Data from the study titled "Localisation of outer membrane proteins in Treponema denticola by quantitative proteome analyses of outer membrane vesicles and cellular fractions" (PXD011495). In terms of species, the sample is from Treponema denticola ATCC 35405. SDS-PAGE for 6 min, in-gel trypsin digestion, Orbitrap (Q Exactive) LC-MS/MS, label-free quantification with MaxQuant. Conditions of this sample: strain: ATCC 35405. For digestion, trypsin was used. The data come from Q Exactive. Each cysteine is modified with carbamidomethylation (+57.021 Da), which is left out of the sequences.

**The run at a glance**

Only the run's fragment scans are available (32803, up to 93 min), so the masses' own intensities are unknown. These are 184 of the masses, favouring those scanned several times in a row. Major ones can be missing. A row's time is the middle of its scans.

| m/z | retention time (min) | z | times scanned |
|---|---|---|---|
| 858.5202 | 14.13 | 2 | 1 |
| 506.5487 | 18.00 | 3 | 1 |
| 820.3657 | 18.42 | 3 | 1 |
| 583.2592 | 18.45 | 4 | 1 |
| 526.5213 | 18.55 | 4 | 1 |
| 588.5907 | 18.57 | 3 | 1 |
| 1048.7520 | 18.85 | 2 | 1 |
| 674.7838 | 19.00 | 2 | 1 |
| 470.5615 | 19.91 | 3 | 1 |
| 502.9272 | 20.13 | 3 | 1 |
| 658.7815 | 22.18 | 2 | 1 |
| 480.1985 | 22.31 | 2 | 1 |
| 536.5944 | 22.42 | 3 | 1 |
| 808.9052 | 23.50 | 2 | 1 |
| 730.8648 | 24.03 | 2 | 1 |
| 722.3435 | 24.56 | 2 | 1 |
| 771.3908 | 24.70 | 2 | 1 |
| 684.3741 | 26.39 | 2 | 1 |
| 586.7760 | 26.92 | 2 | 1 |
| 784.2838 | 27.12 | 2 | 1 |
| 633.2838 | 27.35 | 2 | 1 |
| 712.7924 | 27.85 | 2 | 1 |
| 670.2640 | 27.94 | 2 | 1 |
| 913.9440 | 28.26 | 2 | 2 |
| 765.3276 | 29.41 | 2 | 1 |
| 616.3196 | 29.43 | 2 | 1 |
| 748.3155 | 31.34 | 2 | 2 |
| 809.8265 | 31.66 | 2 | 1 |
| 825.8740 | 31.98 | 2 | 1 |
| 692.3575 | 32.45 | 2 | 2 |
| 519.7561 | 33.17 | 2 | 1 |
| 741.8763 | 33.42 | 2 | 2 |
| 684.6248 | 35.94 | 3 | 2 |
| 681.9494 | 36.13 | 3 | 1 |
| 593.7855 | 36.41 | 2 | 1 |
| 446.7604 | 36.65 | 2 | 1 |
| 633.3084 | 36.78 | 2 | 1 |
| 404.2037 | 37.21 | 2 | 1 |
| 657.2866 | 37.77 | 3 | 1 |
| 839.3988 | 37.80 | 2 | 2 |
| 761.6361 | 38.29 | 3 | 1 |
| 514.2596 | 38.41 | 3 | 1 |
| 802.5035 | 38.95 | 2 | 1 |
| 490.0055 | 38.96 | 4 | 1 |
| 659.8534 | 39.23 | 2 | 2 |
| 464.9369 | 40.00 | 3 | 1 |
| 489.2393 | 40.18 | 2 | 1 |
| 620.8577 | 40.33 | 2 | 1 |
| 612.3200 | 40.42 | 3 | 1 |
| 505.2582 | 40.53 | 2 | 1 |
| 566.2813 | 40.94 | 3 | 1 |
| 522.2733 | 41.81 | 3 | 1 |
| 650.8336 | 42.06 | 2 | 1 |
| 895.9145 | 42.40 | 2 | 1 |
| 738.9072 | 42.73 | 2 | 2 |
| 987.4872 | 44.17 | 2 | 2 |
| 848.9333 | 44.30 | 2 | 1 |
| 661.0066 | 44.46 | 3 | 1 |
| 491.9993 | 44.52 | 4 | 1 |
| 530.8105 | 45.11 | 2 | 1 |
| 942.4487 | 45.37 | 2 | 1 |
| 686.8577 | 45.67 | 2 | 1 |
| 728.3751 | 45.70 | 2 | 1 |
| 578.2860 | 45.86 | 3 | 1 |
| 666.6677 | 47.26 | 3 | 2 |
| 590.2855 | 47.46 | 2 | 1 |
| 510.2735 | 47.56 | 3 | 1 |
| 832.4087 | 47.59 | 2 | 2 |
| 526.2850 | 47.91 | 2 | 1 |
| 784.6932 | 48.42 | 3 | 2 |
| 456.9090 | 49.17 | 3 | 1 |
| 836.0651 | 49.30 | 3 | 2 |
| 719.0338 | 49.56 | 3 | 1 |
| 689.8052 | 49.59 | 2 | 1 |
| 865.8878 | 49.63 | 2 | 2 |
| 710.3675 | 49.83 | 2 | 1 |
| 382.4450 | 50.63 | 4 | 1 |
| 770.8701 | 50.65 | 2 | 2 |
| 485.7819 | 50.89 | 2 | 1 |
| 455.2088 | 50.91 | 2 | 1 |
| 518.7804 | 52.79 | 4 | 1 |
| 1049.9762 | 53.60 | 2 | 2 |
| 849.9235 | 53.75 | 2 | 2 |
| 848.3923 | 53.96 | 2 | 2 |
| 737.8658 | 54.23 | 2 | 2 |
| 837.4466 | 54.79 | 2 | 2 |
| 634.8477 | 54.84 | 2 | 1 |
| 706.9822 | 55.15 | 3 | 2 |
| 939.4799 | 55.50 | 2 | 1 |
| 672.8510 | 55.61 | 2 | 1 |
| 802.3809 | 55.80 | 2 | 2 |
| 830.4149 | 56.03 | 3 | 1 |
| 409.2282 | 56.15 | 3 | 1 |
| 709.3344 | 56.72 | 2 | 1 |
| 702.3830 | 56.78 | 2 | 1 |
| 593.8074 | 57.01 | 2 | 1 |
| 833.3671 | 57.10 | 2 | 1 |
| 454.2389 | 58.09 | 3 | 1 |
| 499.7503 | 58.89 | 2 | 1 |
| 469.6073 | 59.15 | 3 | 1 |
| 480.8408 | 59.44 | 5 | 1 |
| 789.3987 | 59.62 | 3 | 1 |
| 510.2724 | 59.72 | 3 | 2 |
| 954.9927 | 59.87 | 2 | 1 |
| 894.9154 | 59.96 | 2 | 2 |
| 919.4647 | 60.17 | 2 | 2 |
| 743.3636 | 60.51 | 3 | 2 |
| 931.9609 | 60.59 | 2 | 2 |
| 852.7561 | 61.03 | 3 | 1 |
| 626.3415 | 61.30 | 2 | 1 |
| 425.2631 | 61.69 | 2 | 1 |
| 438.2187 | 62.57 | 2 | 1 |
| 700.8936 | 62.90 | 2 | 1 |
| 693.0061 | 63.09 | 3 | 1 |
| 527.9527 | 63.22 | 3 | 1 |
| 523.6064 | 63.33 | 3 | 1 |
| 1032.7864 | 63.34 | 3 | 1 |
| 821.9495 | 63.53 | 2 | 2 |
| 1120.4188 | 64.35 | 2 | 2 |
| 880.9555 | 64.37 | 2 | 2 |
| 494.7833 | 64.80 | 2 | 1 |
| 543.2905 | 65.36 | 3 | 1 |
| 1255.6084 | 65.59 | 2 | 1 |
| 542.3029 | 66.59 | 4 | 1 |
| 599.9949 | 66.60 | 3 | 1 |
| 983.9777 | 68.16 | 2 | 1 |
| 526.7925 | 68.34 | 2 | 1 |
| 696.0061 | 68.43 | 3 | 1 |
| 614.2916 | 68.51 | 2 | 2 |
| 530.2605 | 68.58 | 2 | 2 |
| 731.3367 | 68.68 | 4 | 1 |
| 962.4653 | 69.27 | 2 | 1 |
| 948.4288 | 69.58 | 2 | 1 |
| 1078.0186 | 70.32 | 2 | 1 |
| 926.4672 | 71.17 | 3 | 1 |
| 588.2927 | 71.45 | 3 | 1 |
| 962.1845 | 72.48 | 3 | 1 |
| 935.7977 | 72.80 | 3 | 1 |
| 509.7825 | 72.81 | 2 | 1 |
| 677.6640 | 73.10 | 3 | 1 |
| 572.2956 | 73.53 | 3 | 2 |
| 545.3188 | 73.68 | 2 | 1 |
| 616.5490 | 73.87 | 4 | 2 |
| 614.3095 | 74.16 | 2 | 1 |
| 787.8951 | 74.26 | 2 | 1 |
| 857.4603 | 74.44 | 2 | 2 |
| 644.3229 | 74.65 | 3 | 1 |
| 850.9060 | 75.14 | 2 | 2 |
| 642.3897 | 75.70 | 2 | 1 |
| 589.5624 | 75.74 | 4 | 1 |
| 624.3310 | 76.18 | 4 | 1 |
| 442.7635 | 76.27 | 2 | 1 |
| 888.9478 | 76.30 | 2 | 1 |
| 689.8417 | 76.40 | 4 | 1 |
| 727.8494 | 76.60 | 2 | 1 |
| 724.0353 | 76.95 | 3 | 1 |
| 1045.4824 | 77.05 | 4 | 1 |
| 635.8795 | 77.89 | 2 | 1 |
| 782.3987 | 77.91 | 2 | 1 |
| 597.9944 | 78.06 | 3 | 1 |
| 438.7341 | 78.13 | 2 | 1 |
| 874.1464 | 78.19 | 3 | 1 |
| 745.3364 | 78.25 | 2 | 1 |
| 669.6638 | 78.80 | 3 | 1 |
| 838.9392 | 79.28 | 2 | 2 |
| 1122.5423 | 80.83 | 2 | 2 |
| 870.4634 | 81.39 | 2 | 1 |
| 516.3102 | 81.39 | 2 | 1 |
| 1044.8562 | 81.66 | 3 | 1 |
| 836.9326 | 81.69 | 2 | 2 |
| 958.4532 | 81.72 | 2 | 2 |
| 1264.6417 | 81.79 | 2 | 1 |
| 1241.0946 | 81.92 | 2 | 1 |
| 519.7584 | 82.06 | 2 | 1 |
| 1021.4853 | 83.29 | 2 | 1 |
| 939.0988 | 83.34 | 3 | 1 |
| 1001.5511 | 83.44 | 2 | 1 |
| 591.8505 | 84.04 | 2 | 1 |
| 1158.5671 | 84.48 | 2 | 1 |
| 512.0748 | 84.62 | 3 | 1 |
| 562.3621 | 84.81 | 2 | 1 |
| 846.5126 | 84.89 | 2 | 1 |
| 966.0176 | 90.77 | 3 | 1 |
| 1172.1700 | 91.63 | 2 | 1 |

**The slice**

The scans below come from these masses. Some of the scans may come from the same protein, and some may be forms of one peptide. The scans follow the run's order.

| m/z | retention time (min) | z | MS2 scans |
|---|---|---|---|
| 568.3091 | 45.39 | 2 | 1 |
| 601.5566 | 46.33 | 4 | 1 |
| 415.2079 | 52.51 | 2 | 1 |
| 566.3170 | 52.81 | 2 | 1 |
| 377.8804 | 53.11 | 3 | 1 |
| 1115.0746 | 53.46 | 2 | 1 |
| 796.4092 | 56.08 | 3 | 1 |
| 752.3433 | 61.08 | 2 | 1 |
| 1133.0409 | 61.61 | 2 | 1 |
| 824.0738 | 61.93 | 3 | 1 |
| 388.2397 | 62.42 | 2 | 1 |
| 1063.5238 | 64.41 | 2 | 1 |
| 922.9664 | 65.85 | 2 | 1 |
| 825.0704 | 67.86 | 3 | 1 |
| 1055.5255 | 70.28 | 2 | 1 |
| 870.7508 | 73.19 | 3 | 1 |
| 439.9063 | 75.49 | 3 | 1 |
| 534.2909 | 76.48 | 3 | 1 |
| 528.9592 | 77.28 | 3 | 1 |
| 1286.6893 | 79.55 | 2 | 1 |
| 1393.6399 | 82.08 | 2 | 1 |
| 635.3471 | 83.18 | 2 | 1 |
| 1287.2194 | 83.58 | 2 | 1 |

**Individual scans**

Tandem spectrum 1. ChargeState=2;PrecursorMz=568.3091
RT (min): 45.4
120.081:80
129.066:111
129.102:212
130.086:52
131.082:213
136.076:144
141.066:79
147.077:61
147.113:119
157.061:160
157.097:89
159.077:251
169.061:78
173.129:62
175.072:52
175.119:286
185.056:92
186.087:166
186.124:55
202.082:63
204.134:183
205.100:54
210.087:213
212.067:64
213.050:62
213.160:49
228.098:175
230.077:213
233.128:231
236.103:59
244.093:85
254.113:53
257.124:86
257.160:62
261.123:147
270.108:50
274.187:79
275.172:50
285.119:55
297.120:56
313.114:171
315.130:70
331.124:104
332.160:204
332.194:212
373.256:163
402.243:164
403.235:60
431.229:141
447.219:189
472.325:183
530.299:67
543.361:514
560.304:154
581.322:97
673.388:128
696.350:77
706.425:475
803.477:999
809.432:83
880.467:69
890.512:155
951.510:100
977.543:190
Putative IDs:
- ASSSPYAVVVR (confident, 99%)
Source protein: Phosphonopyruvate decarboxylase, putative (TDE_1414, Q73MU3)
Marked peaks:
y7 803.48
y5 543.36
y6 706.43
y1 175.12
b2 159.08
int(PY-CO) 233.13
a2 131.08
int(PYA) 332.16
y9 977.54
y4 472.33
b3-H2O 228.10
y7 2+ 402.24
y3 373.26
int(SS-H2O) 157.06
y8 890.51
int(PY) 261.12
imm(Y) 136.08
int(PYAV) 431.23
y2 274.19
b2-H2O 141.07
b4-H2O 315.13
int(PYAVV) 530.30
y2-NH3 257.16
int(SS-CO) 147.08
int(SS) 175.07
Probably co-isolated: GQAALDMFRK (2+, m/z 568.79): y1 147.11, b2 186.09, b3 257.12, y4 581.32, y5 696.35, y6 809.43, y7 880.47, y8 951.51

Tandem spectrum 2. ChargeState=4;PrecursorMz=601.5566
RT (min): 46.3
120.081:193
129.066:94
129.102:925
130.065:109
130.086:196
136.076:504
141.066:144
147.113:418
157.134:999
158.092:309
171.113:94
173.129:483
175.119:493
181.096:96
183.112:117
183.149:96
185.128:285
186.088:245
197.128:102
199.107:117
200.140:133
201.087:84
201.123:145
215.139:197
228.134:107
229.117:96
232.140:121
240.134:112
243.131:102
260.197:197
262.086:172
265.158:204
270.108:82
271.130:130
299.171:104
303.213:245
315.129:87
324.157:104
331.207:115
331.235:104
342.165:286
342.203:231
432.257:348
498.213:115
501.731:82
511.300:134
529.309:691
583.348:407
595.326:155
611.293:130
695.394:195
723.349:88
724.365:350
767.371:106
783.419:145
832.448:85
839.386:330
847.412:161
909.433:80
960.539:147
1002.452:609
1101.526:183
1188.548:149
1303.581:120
Putative IDs:
- NM(+15.99)VHIILNNGAHDSVGGQPTVGR at M+1 (fairly confident, 90%)
Source protein: Phosphonopyruvate decarboxylase, putative (TDE_1414, Q73MU3)
Marked peaks:
y5 529.31
y1 175.12
b21 3+ 724.37
y4 432.26
y1-NH3 158.09
y5 2+ 265.16
b2 262.09
y5-H2O 511.30
b5 611.29
y2 232.14
y3 331.21
b4 498.21
b13 2+ 723.35

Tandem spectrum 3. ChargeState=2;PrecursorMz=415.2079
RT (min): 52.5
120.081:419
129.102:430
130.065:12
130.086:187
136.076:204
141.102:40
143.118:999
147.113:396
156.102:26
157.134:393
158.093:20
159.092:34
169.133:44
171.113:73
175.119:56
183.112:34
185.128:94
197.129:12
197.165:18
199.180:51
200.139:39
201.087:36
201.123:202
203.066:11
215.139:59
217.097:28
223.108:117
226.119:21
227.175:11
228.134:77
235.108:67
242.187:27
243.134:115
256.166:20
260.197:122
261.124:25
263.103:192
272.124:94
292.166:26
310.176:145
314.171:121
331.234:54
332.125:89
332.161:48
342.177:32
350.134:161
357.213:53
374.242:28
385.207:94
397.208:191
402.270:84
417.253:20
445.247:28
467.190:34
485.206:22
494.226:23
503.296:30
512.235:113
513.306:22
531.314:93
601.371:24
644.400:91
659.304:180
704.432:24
Putative IDs:
- GIFDSYK (fairly confident, 90%)
Source protein: Phosphonopyruvate decarboxylase, putative (TDE_1414, Q73MU3)
Marked peaks:
a2 143.12
y1-H2O 129.10
imm(F) 120.08
y1 147.11
imm(Y) 136.08
int(FD) 263.10
y3 397.21
y1-NH3 130.09
y5 659.30
int(FDS) 350.13
y2 310.18
y4 512.24
int(FDS-H2O) 332.13
b2 171.11
int(FD-CO) 235.11
y2-H2O 292.17
y4-H2O 494.23
int(DS) 203.07

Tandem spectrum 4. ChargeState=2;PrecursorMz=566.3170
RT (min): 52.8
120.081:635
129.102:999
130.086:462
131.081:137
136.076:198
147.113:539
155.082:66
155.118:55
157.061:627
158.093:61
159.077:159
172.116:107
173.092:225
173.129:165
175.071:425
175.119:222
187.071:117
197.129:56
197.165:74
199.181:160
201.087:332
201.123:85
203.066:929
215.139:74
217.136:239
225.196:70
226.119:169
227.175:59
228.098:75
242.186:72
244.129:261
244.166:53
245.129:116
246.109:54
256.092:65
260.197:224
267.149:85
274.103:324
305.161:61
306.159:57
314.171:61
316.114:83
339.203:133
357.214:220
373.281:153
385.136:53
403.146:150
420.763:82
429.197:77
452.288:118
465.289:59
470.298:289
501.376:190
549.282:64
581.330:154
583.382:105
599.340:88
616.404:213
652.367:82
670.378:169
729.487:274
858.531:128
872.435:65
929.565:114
Putative IDs:
- SDAELDKLLK (confident, 99%)
Source protein: peptidylprolyl isomerase (TDE_1658, Q73M52)
Marked peaks:
y1-H2O 129.10
b2 203.07
y1 147.11
y1-NH3 130.09
a2 175.07
b3 274.10
int(LDKL) 470.30
y6 729.49
y2 260.20
int(LDK) 357.21
y5 616.40
y4 501.38
y3 373.28
b4 403.15
y7 858.53
y8 929.57
int(DAE) 316.11
y7-H2O 2+ 420.76
int(DAEL) 429.20
y2-H2O 242.19
b3-H2O 256.09
b8 872.44
int(AEL) 314.17
y8 2+ 465.29
a3 246.11
b4-H2O 385.14

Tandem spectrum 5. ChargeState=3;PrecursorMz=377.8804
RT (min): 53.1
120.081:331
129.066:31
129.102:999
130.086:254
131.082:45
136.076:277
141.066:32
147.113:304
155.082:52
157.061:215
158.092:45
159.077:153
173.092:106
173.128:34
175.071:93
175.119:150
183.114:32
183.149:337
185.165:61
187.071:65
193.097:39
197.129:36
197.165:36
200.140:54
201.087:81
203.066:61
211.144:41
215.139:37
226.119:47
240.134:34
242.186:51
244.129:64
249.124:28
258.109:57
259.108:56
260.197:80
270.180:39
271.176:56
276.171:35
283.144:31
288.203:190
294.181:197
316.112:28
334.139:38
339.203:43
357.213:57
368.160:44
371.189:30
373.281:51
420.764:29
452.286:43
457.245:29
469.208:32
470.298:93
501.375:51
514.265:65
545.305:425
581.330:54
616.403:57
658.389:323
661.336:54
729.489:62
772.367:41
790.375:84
The same neutral mass as scan 4, in a different charge state and at about the same time. The peaks in common include scan 4's b2, y1, y2, y3, y4, y5 and y6.
Putative IDs:
- SDAELDKLLK (confident, 99%)
Source protein: peptidylprolyl isomerase (TDE_1658, Q73M52)
Marked peaks:
y1-H2O 129.10
y1 147.11
y1-NH3 130.09
a2 175.07
y2 260.20
y6 729.49
b2 203.07
y5 616.40
y2-H2O 242.19
y4 501.38
y3 373.28
y7-H2O 2+ 420.76

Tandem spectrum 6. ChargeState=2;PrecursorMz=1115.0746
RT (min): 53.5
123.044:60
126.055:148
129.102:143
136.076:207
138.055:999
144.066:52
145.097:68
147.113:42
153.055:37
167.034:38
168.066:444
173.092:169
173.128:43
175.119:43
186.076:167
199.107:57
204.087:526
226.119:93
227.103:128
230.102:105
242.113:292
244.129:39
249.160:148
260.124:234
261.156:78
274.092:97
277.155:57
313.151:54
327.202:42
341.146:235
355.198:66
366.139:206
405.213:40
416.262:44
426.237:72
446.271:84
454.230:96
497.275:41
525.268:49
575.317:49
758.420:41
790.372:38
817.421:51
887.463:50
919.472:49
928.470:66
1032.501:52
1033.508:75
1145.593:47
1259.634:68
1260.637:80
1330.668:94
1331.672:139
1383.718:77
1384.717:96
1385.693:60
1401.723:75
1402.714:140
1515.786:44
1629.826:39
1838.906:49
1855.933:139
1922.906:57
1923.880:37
Putative IDs: none found
Some peaks fit a peptide that may have been co-isolated: TASLPENLAANLNTNQEGNKK (2+, m/z 1114.07): y1 147.11, b2 173.09, b3 260.12, y4 446.27, y5 575.32, y7 817.42, y9 1032.50, y10 1145.59, y11 1259.63, y12 1330.67

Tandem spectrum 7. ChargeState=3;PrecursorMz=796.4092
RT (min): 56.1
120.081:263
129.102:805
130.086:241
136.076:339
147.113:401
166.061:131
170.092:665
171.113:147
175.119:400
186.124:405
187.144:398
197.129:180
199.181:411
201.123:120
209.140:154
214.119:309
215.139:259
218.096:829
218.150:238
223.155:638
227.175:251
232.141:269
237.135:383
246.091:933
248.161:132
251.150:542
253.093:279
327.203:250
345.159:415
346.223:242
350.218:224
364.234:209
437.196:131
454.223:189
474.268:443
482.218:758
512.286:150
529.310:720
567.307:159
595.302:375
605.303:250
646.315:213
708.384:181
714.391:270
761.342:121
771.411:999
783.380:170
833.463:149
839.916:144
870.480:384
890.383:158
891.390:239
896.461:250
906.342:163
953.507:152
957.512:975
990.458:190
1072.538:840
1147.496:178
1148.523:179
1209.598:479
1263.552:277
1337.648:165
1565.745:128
Putative IDs:
- NMVHIILNNGAHDSVGGQPTVGR at M+1 (confident, 99%)
Source protein: Phosphonopyruvate decarboxylase, putative (TDE_1414, Q73MU3)
Marked peaks:
y8 771.41
y10 957.51
b2 246.09
y11 1072.54
a2 218.10
b4 482.22
y5 529.31
int(HI-CO) 223.16
int(HI) 251.15
y12 1209.60
b3 345.16
int(II-CO) 199.18
y1 175.12
y9 870.48
int(VH) 237.14
b5 595.30
int(VGG) 214.12
int(HD) 253.09
y7 714.39
y2 232.14
int(II) 227.18
y18 2+ 896.46
y12 2+ 605.30
int(VHI) 350.22
int(HII) 364.23
a4 454.22
b6 708.38
y16 2+ 783.38
y14 1337.65
a5 567.31
int(VH-CO) 209.14
y5-NH3 512.29
y17 2+ 839.92
y16 1565.75
int(TV) 201.12

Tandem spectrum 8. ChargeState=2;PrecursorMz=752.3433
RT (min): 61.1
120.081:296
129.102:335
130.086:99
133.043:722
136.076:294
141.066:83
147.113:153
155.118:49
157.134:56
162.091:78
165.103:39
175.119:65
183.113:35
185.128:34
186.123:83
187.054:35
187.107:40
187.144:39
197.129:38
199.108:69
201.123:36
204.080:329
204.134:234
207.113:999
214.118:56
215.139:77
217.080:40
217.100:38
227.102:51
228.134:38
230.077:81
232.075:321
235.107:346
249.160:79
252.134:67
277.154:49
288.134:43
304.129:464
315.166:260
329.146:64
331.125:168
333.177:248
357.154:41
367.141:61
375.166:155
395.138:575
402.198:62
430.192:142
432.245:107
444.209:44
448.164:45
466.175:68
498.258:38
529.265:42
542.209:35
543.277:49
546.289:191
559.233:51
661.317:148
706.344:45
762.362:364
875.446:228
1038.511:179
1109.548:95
Putative IDs:
- SFCAYITDNVEGK (confident, 99%)
Source protein: Phosphonopyruvate decarboxylase, putative (TDE_1414, Q73MU3)
Marked peaks:
a2 207.11
imm(C(cam)) 133.04
b3 395.14
y7 762.36
b2 235.11
y1-H2O 129.10
int(CA-CO) 204.08
int(CA) 232.08
imm(F) 120.08
imm(Y) 136.08
y3-H2O 315.17
y3 333.18
y2 204.13
y8 875.45
y5 546.29
y9 1038.51
int(TDN) 331.13
y1 147.11
y6 661.32
int(TDNV) 430.19
y4 432.25
y1-NH3 130.09
y10 1109.55
y2-H2O 186.12
int(DN) 230.08
int(YI-CO) 249.16
int(IT) 215.14
b4 466.18
int(DNV) 329.15
a3 367.14
int(NV) 214.12
int(YI) 277.15
b4-H2O 448.16
int(ITDN) 444.21
y5-NH3 529.27
int(TD) 217.08
y2-NH3 187.11
int(IT-CO) 187.14
int(IT-H2O) 197.13
b2-H2O 217.10
int(FCAY) 542.21

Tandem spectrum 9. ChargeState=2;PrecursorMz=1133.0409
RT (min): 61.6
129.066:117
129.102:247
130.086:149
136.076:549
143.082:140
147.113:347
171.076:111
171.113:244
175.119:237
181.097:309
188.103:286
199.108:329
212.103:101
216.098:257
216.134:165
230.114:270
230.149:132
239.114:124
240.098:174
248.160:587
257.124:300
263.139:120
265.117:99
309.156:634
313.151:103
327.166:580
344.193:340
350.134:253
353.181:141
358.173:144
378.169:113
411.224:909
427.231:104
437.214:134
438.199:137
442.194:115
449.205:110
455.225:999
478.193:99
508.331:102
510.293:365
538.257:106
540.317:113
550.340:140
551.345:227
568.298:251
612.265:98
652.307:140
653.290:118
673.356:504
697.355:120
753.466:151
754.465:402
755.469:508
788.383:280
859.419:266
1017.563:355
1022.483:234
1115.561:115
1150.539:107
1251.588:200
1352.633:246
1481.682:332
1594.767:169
Putative IDs:
- NTPTQQIETTQYADYVYTK at M+1 (confident, 99%)
Source protein: High-affinity branched chain amino acid ABC transporter, amino acid-binding protein (TDE_2361, Q73K61)
Marked peaks:
int(PTQQ) 455.23
y3 411.22
int(PTQ-H2O) 309.16
y2 248.16
int(PTQ) 327.17
imm(Y) 136.08
y5 673.36
y4 510.29
y1 147.11
y12 1481.68
a2 188.10
y6 788.38
y7 859.42
b2 216.10
int(YAD) 350.13
y1-H2O 129.10
y11 1352.63
y8 1022.48
y10 1251.59
y13 1594.77
y1-NH3 130.09
int(TQQ) 358.17
b6-H2O 652.31
y2-H2O 230.15
int(PTQQIE) 697.36
b6-NH3 653.29
int(DYV) 378.17
int(ADYV) 449.21
y9 1150.54
b3 313.15
int(QYAD) 478.19

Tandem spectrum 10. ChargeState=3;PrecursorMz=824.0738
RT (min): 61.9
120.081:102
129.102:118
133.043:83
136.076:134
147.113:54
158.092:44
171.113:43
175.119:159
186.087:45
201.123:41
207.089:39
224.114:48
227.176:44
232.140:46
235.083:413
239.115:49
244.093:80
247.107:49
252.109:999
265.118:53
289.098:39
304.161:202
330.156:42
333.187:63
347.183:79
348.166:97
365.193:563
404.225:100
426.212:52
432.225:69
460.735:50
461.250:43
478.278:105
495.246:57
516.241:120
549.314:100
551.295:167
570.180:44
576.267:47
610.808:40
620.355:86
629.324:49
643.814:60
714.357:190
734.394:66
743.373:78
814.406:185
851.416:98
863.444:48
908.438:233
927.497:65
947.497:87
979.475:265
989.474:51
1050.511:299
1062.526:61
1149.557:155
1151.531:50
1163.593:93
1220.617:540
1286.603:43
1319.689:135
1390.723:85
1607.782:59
Putative IDs:
- NHIIAANEGCAVGLAAGHYFATGR (confident, 99%)
Source protein: Phosphonopyruvate decarboxylase, putative (TDE_1414, Q73MU3)
Marked peaks:
b2 252.11
b3 365.19
y12 1220.62
b2-NH3 235.08
y10 1050.51
y9 979.48
y8 908.44
y6 714.36
y5 551.30
y1 175.12
y13 1319.69
imm(Y) 136.08
b4 478.28
imm(F) 120.08
y4 404.23
b5 549.31
y7 851.42
b3-NH3 348.17
y11 1163.59
b6 620.36
y14 1390.72
imm(C(cam)) 133.04
int(NE) 244.09
b3-H2O 347.18
b8 2+ 432.23
b7 734.39
y3 333.19
y16 1607.78
y7 2+ 426.21
b9 2+ 460.74
b11 1151.53
b8 863.44
a2 224.11
b11 2+ 576.27
y2 232.14
int(AN) 186.09
int(II) 227.18
y1-NH3 158.09
b4-NH3 461.25
int(AV) 171.11
y12 2+ 610.81
int(GCA) 289.10

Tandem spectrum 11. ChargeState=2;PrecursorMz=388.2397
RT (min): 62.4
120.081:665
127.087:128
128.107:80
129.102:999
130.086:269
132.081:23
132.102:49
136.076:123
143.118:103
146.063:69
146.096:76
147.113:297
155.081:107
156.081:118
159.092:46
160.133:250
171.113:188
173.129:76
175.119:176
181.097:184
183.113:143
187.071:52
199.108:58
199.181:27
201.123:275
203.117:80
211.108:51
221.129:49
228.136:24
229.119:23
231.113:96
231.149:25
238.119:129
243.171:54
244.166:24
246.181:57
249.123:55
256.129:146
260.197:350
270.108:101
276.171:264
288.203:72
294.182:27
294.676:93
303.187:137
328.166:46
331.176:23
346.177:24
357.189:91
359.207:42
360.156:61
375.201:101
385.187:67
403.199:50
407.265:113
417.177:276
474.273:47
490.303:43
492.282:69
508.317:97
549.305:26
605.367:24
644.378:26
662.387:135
Putative IDs:
- IGPTFKL (confident, 99%)
Source protein: Uncharacterized protein (TDE_0439, Q73QK4)
Marked peaks:
imm(F) 120.08
y2 260.20
b2 171.11
int(GPT) 256.13
y5 2+ 303.19
y6 662.39
int(GPT-H2O) 238.12
y3 407.27
a2 143.12
y4 508.32
y5-NH3 2+ 294.68
y2-NH3 243.17
int(GPTF) 403.20
y1 132.10
int(PTFK) 474.27
int(PTF-H2O) 328.17
y4-H2O 490.30
y5-H2O 2+ 294.18
b6 644.38
int(PTF) 346.18
y5 605.37

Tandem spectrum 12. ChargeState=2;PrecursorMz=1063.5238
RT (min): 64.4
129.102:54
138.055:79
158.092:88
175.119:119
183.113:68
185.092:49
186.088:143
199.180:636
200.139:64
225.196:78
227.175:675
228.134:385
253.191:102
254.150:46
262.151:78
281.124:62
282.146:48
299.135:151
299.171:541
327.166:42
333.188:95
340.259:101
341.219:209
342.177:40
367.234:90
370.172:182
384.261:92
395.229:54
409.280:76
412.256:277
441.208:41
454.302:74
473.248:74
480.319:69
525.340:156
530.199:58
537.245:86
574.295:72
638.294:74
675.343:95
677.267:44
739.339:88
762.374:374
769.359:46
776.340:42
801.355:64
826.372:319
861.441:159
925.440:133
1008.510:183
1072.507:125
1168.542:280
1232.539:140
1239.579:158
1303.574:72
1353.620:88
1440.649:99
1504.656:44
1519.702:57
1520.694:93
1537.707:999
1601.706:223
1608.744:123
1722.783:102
Putative IDs:
- IILNAPSNACFVSTTGM(+15.99)ASR (confident, 99%)
Source protein: Phosphonopyruvate decarboxylase, putative (TDE_1414, Q73MU3)
Marked peaks:
y15-CH4SO 1537.71
b2 227.18
a2 199.18
int(LNA) 299.17
y8-CH4SO 762.37
y8 826.37
y11-CH4SO 1168.54
int(ILNA) 412.26
y15 1601.71
int(ILN) 341.22
y10-CH4SO 1008.51
int(NAPS) 370.17
y9-CH4SO 861.44
y12-CH4SO 1239.58
b5 525.34
int(PSN) 299.14
y11 1232.54
y9 925.44
y10 1072.51
y16-CH4SO 1608.74
y1 175.12
y17-CH4SO 1722.78
b3 340.26
y14-CH4SO 1440.65
y3 333.19
y7-CH4SO 675.34
y1-NH3 158.09
y7 739.34
y13-CH4SO 1353.62
y5 537.25
y2 262.15
y5-CH4SO 473.25
b4 454.30
y6 638.29
y12 1303.57
y6-CH4SO 574.30
y15 2+ 801.36
int(PSN-H2O) 281.12
int(PSNAC) 530.20
y15-CH4SO 2+ 769.36
int(PSNACF) 677.27
y14 1504.66

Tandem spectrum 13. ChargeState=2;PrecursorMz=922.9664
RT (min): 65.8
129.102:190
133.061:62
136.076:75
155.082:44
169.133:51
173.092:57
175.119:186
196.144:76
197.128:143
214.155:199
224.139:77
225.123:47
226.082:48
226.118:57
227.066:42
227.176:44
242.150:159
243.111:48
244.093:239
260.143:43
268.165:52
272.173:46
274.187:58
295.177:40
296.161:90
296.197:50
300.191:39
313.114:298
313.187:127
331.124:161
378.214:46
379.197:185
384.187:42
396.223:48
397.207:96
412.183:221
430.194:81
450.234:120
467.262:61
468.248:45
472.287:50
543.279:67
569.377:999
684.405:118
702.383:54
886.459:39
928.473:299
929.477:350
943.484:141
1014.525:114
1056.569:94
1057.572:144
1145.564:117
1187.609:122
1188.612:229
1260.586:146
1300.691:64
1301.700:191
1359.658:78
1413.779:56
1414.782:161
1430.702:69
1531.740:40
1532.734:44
Putative IDs:
- QLATAVDMAGSDDPVVVR at M+1 (confident, 99%)
Source protein: High-affinity branched chain amino acid ABC transporter, amino acid-binding protein (TDE_2361, Q73K61)
Marked peaks:
y5 569.38
a2 214.16
y1 175.12
int(AGSD) 331.12
b2 242.15
y12 1260.59
int(PV) 197.13
y9 943.48
b3 313.19
y6 684.41
y11 1145.56
y10 1014.53
b4-NH3 397.21
b3-NH3 296.16
y13 1359.66
b2-H2O 224.14
y14 1430.70
b5-H2O 467.26
y2 274.19
int(AT) 173.09
int(PV-CO) 169.13
int(PVV) 296.20
b4-H2O 396.22
b2-NH3 225.12
b5-NH3 468.25
int(AT-H2O) 155.08
y15 13C 1532.73
b3-H2O 295.18
y15 1531.74
y8 886.46

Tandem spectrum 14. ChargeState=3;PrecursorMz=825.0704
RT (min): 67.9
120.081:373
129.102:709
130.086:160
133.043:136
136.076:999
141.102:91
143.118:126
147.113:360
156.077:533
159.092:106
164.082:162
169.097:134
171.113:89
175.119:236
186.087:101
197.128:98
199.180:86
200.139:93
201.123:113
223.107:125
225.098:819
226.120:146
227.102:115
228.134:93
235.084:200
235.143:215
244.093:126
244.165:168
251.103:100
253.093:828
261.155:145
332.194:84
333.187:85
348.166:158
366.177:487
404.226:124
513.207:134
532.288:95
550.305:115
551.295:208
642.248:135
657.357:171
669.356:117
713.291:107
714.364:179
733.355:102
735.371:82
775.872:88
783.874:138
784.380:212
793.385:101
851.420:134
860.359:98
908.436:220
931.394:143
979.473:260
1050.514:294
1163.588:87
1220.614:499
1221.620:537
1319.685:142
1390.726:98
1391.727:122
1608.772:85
Putative IDs:
- N(+0.98)HIIAANEGCAVGLAAGHYFATGR at M+2 (fairly confident, 90%)
Source protein: Phosphonopyruvate decarboxylase, putative (TDE_1414, Q73MU3)
Marked peaks:
imm(Y) 136.08
b2 253.09
a2 225.10
y12 13C 1221.62
y12 1220.61
b3 366.18
imm(F) 120.08
y10 1050.51
y9 979.47
y1 175.12
y8 908.44
y5 551.30
b2-H2O 235.08
y6 714.36
b3-H2O 348.17
y13 1319.69
imm(C(cam)) 133.04
y7 851.42
int(AV-CO) 143.12
int(NE) 244.09
y4 404.23
y14 13C 1391.73
b5 550.31
int(AN) 186.09
y14 1390.73
b5-H2O 532.29
int(AVG) 228.13
int(AV) 171.11
y15 2+ 775.87
y11 1163.59
y3 333.19
b7 735.37

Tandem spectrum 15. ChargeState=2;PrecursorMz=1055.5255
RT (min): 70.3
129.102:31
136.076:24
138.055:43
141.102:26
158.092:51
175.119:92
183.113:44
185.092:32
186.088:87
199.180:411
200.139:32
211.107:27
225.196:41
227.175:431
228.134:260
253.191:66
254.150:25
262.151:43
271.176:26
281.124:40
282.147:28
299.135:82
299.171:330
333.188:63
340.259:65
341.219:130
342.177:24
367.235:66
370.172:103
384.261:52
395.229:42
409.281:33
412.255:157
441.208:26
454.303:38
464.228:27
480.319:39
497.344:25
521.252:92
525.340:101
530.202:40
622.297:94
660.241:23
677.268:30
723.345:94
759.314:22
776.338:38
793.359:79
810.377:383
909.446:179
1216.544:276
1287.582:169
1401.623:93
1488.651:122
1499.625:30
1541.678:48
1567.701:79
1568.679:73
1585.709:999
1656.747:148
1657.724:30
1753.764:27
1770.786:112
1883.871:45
Compared with scan 12, the neutral mass is about 16.00 Da lighter. Shared peaks include that scan's b2, b3, b4, b5, y1, y2 and y3. Shifted by that mass: that scan's y5 to 521.25, y6 to 622.30, y7 to 723.35, y8 to 810.38, y9 to 909.45.
Putative IDs:
- IILNAPSNACFVSTTGMASR (confident, 99%)
Source protein: Phosphonopyruvate decarboxylase, putative (TDE_1414, Q73MU3)
Marked peaks:
y15 1585.71
b2 227.18
a2 199.18
y8 810.38
int(LNA) 299.17
y11 1216.54
int(LN) 228.13
y9 909.45
y12 1287.58
int(ILNA) 412.26
y16 1656.75
int(ILN) 341.22
y14 1488.65
y17 1770.79
int(NAPS) 370.17
b5 525.34
y7 723.35
y6 622.30
y13 1401.62
y5 521.25
y1 175.12
int(NA) 186.09
int(PSN) 299.14
y15 2+ 793.36
y15-H2O 1567.70
y15-NH3 1568.68
b3 340.26
y3 333.19
y1-NH3 158.09
y18 1883.87
y2 262.15
int(PSN-H2O) 281.12
int(PSNAC) 530.20
b4 454.30
int(LN-CO) 200.14
int(PS) 185.09
int(PSNACF) 677.27
y17-NH3 1753.76
y4 464.23
a5 497.34

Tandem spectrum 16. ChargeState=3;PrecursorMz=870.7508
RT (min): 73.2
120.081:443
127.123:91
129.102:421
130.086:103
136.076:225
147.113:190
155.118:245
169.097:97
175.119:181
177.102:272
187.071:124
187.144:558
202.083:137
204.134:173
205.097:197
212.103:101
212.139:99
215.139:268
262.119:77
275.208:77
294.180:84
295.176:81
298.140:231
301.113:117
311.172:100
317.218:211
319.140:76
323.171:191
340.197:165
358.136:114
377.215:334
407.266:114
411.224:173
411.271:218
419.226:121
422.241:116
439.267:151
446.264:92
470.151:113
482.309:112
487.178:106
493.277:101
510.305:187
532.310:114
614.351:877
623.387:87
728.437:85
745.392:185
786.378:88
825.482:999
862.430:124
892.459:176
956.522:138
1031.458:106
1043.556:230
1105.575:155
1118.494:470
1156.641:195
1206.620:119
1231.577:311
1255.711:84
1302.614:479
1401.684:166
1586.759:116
Putative IDs: none found
Some peaks fit a peptide that may have been co-isolated: GFNSETGGVFMPAELGK (2+, m/z 870.92): y1 147.11, y2 204.13, b2 205.10, y3 317.22, b3 319.14, y4 446.26, y6 614.35, y7 745.39, y8 892.46, y11 1105.58, y12 1206.62

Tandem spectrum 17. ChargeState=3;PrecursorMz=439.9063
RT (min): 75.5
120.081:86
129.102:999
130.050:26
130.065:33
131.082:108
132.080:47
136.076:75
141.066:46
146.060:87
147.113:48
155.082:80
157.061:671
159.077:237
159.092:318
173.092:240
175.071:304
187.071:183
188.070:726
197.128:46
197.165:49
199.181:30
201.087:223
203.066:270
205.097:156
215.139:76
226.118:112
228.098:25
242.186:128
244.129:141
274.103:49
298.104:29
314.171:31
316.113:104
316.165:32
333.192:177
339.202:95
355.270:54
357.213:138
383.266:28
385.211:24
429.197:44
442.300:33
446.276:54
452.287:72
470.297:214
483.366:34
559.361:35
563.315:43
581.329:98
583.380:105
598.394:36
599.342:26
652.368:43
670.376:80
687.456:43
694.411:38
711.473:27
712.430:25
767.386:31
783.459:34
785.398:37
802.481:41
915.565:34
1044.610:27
Compared with scan 4, this peptide measures about 186.08 Da heavier. The peaks in common include scan 4's b2 and b3. Shifted by that mass: that scan's y1 to 333.19 (y2 here), y2 to 446.28 (y3 here), y3 to 559.36 (y4 here), y4 to 687.46 (y5 here), y5 to 802.48 (y6 here).
Putative IDs:
- SDAELDKLLKW (confident, 99%)
Source protein: peptidylprolyl isomerase (TDE_1658, Q73M52)
Marked peaks:
imm(W) 159.09
a2 175.07
b2 203.07
int(LDKL) 470.30
y2 333.19
y1 205.10
int(LDK) 357.21
int(DAE) 316.11
y3 446.28
int(KLL) 355.27
b3 274.10
int(DAEL) 429.20
y5 687.46
y6 802.48
y4 559.36
int(KLLK) 483.37
y7 915.57
y2-NH3 316.17
int(AEL) 314.17
int(DAE-H2O) 298.10
y8 1044.61

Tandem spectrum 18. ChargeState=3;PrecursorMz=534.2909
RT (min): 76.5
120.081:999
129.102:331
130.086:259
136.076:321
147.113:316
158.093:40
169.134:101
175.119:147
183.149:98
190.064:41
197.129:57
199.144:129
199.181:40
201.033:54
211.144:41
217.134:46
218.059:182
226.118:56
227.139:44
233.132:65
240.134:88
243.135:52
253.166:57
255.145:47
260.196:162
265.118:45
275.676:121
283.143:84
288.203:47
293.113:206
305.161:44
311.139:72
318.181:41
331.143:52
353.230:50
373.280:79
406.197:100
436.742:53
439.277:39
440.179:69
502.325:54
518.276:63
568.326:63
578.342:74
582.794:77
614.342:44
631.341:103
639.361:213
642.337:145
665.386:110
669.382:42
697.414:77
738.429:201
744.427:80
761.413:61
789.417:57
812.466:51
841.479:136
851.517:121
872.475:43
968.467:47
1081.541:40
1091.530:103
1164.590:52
Putative IDs:
- M(+15.99)IRPQFFYELLK (confident, 99%)
Source protein: Phosphonopyruvate decarboxylase, putative (TDE_1414, Q73MU3)
Marked peaks:
imm(F) 120.08
y1-H2O 129.10
imm(Y) 136.08
y1 147.11
y1-NH3 130.09
y2 260.20
b5 642.34
y5 665.39
int(YEL) 406.20
y3 373.28
b5-CH4SO 578.34
int(FYE) 440.18
a2 233.13
a6 761.41
b6 789.42
b2-CH4SO 197.13
y4 502.33
b9-CH4SO 1164.59
y6 812.47
b3-CH4SO 353.23
a5 614.34
b7-CH4SO 872.48
b8-H2O 1081.54

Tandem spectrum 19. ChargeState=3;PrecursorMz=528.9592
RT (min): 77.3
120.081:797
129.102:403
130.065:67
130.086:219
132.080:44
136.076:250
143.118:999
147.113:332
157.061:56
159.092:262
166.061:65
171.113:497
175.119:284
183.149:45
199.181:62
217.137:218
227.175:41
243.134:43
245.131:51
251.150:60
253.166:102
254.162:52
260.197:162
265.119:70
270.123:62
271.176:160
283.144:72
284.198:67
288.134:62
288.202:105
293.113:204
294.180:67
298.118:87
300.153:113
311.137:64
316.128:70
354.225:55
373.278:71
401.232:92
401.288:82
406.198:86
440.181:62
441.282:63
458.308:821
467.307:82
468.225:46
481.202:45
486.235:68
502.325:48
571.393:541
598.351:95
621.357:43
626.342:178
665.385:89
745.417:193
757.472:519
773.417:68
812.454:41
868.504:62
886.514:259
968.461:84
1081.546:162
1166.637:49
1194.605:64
Against scan 18, this peptide measures about 16.00 Da lighter. Recurring here: that scan's y1, y2, y3, y4, y5 and y6. Shifted by that mass: scan 18's b5 to 626.34, b6 to 773.42.
Putative IDs:
- MIRPQFFYELLK (confident, 99%)
Source protein: Phosphonopyruvate decarboxylase, putative (TDE_1414, Q73MU3)
Marked peaks:
imm(F) 120.08
y1-H2O 129.10
y1 147.11
imm(Y) 136.08
y1-NH3 130.09
a2 217.14
a6 745.42
b5 626.34
y2 260.20
a5 598.35
b3 401.23
y5 665.39
int(YEL) 406.20
y3 373.28
b6 773.42
int(FYE) 440.18
b2 245.13
y9-H2O 1166.64
y4 502.33
y6 812.45

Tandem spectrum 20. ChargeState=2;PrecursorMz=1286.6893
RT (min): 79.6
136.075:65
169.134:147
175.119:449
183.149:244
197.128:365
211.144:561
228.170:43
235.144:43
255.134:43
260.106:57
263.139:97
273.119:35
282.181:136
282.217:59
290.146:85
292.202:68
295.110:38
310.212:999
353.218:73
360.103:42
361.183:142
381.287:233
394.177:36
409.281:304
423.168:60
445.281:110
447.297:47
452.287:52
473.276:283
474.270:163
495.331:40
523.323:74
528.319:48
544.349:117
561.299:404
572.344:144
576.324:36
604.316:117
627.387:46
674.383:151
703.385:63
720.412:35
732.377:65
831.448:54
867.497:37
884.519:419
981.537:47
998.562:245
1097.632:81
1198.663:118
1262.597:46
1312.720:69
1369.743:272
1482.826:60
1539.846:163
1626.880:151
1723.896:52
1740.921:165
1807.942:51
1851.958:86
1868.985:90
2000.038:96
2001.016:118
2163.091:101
Putative IDs:
- VPLVYMQNSGLGNTVNPLLSLADR at M+1 (confident, 99%)
Source protein: Phosphonopyruvate decarboxylase, putative (TDE_1414, Q73MU3)
Marked peaks:
b3 310.21
int(PL) 211.14
y1 175.12
y8 884.52
y5 561.30
b2 197.13
b4 409.28
int(PLVY) 473.28
y13 1369.74
y9 998.56
int(PL-CO) 183.15
a4 381.29
y17 1740.92
y15 1539.85
y4 474.27
y16 1626.88
y6 674.38
a2 169.13
b5 572.34
y3 361.18
a5 544.35
int(PLVYM) 604.32
y20 2163.09
int(VY) 263.14
y19 2000.04
y18 1868.99
y18-NH3 1851.96
y2 290.15
y10 1097.63
y12 1312.72
b3-H2O 292.20
imm(Y) 136.08
int(PLVYMQ) 732.38
b6 703.39
int(YMQ) 423.17
y14 1482.83
a3 282.22
int(MQ) 260.11
b7 831.45
y17-NH3 1723.90
y9-NH3 981.54
int(VY-CO) 235.14
int(YM) 295.11
y8-NH3 867.50
int(VYM) 394.18
y2-NH3 273.12

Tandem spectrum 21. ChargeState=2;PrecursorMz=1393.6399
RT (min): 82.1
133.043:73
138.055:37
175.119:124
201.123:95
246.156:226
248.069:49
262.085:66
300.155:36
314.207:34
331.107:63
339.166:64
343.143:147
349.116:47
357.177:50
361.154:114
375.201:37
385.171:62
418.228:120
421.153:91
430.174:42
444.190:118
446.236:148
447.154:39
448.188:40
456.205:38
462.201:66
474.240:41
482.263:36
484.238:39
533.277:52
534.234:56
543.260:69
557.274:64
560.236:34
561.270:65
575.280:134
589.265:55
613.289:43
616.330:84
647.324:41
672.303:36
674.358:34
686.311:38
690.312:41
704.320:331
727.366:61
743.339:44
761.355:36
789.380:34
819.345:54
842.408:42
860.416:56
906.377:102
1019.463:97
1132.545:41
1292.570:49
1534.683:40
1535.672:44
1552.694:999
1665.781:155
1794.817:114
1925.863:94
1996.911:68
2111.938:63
Putative IDs:
- VTCSLLDAMEIPYCILSDEEAEAR at M+1 (confident, 99%)
Source protein: Phosphonopyruvate decarboxylase, putative (TDE_1414, Q73MU3)
Marked peaks:
y13 1552.69
y6 704.32
y2 246.16
y14 1665.78
y4 446.24
b3-H2O 343.14
y5 575.28
y1 175.12
b3 361.15
y15 1794.82
y8 906.38
y9 1019.46
b2 201.12
y16 1925.86
int(PYC) 421.15
imm(C(cam)) 133.04
b5-H2O 543.26
y17 1996.91
int(TC) 262.09
int(TCSL) 462.20
b5 561.27
y5-H2O 557.27
int(TCS-H2O) 331.11
y18 2111.94
int(IPYC) 534.23
b8 860.42
y7 819.35
a5 533.28
y11 1292.57
int(CS) 248.07
int(TCS) 349.12
y13-NH3 1535.67
b4-H2O 430.17
b8-H2O 842.41
y10 1132.55
int(PYCIL) 647.32
int(CSLL) 474.24
b4 448.19
y13-H2O 1534.68
int(DAME) 447.15
y6-H2O 686.31
y3 375.20
int(LDA) 300.16
int(SLL) 314.21
b7 789.38
b6 674.36

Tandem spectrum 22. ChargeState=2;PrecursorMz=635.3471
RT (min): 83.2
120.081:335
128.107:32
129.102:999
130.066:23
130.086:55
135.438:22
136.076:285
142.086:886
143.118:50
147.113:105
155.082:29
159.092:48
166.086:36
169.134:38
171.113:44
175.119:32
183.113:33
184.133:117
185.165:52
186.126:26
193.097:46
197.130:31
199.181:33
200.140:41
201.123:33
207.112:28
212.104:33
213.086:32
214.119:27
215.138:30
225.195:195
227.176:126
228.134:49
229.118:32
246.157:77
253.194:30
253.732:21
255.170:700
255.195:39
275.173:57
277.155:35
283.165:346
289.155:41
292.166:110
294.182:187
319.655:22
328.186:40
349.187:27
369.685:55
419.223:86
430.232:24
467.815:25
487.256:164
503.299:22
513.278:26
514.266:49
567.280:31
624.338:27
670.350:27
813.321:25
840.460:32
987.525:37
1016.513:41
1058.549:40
Putative IDs: unidentified

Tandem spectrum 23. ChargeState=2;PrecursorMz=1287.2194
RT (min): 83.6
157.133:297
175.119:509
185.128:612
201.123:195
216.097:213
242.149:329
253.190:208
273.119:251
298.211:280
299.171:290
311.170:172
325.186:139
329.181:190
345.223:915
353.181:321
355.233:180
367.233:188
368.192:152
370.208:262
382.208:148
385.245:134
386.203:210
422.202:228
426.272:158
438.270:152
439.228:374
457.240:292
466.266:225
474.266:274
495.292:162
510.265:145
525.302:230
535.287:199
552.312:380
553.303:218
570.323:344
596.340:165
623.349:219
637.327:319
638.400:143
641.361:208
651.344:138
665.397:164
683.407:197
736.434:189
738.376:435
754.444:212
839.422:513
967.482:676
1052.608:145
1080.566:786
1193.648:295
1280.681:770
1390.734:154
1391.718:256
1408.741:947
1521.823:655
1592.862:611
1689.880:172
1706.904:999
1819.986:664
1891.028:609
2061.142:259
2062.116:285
Putative IDs:
- ALLSQGLALNAIQSIIQTTYEGLR (confident, 99%)
Source protein: peptidylprolyl isomerase (TDE_1658, Q73M52)
Marked peaks:
y15 1706.90
y12 1408.74
y3 345.22
y9 1080.57
y11 1280.68
y8 967.48
y16 1819.99
y13 1521.82
b2 185.13
y14 1592.86
y17 1891.03
y7 839.42
y1 175.12
y6 738.38
b6-H2O 552.31
b6 570.32
int(IQ) 242.15
y5 637.33
a2 157.13
y10 1193.65
y4-NH3 457.24
int(QGL) 299.17
b3 298.21
y4 474.27
int(QGLA) 370.21
y19 2061.14
y12-NH3 1391.72
int(SQG) 273.12
int(SQ) 216.10
b8 754.44
int(LSQG) 386.20
b7 683.41
int(LS) 201.12
int(LSQ) 329.18
b8-H2O 736.43
b4-H2O 367.23
int(IIQ) 355.23
y15-NH3 1689.88
int(LSQ-H2O) 311.17
b7-H2O 665.40
b5-H2O 495.29
y12-H2O 1390.73
b11 1052.61
b4 385.25

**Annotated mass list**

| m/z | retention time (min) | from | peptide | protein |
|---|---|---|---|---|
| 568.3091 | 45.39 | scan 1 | ASSSPYAVVVR | Phosphonopyruvate decarboxylase, putative (Q73MU3) |
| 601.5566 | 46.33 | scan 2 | NM(+15.99)VHIILNNGAHDSVGGQPTVGR at M+1 | Phosphonopyruvate decarboxylase, putative (Q73MU3) |
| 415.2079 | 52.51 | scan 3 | GIFDSYK | Phosphonopyruvate decarboxylase, putative (Q73MU3) |
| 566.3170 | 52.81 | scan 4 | SDAELDKLLK | peptidylprolyl isomerase (Q73M52) |
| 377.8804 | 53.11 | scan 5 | SDAELDKLLK | peptidylprolyl isomerase (Q73M52) |
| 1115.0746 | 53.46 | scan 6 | unlabelled | - |
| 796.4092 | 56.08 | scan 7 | NMVHIILNNGAHDSVGGQPTVGR at M+1 | Phosphonopyruvate decarboxylase, putative (Q73MU3) |
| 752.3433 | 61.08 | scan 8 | SFCAYITDNVEGK | Phosphonopyruvate decarboxylase, putative (Q73MU3) |
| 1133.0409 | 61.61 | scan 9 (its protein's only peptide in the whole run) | NTPTQQIETTQYADYVYTK at M+1 | High-affinity branched chain amino acid ABC transporter, amino acid-binding protein (Q73K61) (rests on one peptide) |
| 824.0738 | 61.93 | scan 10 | NHIIAANEGCAVGLAAGHYFATGR | Phosphonopyruvate decarboxylase, putative (Q73MU3) |
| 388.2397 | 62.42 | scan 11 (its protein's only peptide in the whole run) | IGPTFKL | Uncharacterized protein (Q73QK4) (rests on one peptide) |
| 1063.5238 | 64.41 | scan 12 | IILNAPSNACFVSTTGM(+15.99)ASR | Phosphonopyruvate decarboxylase, putative (Q73MU3) |
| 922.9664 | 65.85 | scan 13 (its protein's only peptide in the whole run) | QLATAVDMAGSDDPVVVR at M+1 | High-affinity branched chain amino acid ABC transporter, amino acid-binding protein (Q73K61) (rests on one peptide) |
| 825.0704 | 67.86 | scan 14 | N(+0.98)HIIAANEGCAVGLAAGHYFATGR at M+2 | Phosphonopyruvate decarboxylase, putative (Q73MU3) |
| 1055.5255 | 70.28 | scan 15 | IILNAPSNACFVSTTGMASR | Phosphonopyruvate decarboxylase, putative (Q73MU3) |
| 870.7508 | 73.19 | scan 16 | unlabelled | - |
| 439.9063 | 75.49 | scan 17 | SDAELDKLLKW | peptidylprolyl isomerase (Q73M52) |
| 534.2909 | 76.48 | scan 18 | M(+15.99)IRPQFFYELLK | Phosphonopyruvate decarboxylase, putative (Q73MU3) |
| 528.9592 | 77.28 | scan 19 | MIRPQFFYELLK | Phosphonopyruvate decarboxylase, putative (Q73MU3) |
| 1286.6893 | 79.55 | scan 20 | VPLVYMQNSGLGNTVNPLLSLADR at M+1 | Phosphonopyruvate decarboxylase, putative (Q73MU3) |
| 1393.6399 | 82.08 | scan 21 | VTCSLLDAMEIPYCILSDEEAEAR at M+1 | Phosphonopyruvate decarboxylase, putative (Q73MU3) |
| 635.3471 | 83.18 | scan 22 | unlabelled | - |
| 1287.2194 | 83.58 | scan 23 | ALLSQGLALNAIQSIIQTTYEGLR | peptidylprolyl isomerase (Q73M52) |

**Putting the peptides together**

- Scans 1, 2, 3, 7, 8, 10, 12, 14, 15, 18, 19, 20 and 21: 9 peptides of Phosphonopyruvate decarboxylase, putative (TDE_1414, Q73MU3). These scans cover residues 1-12, 29-89, 120-143, 155-165, 167-173, 193-212 and 280-302 of its 378 residues.
- Scans 4, 5, 17 and 23: 3 peptides of peptidylprolyl isomerase (TDE_1658, Q73M52). These scans cover residues 315-338 and 348-358 of its 358 residues.
- Scans 9 and 13: 2 peptides of High-affinity branched chain amino acid ABC transporter, amino acid-binding protein (TDE_2361, Q73K61). These scans cover residues 154-172 and 325-342 of its 385 residues.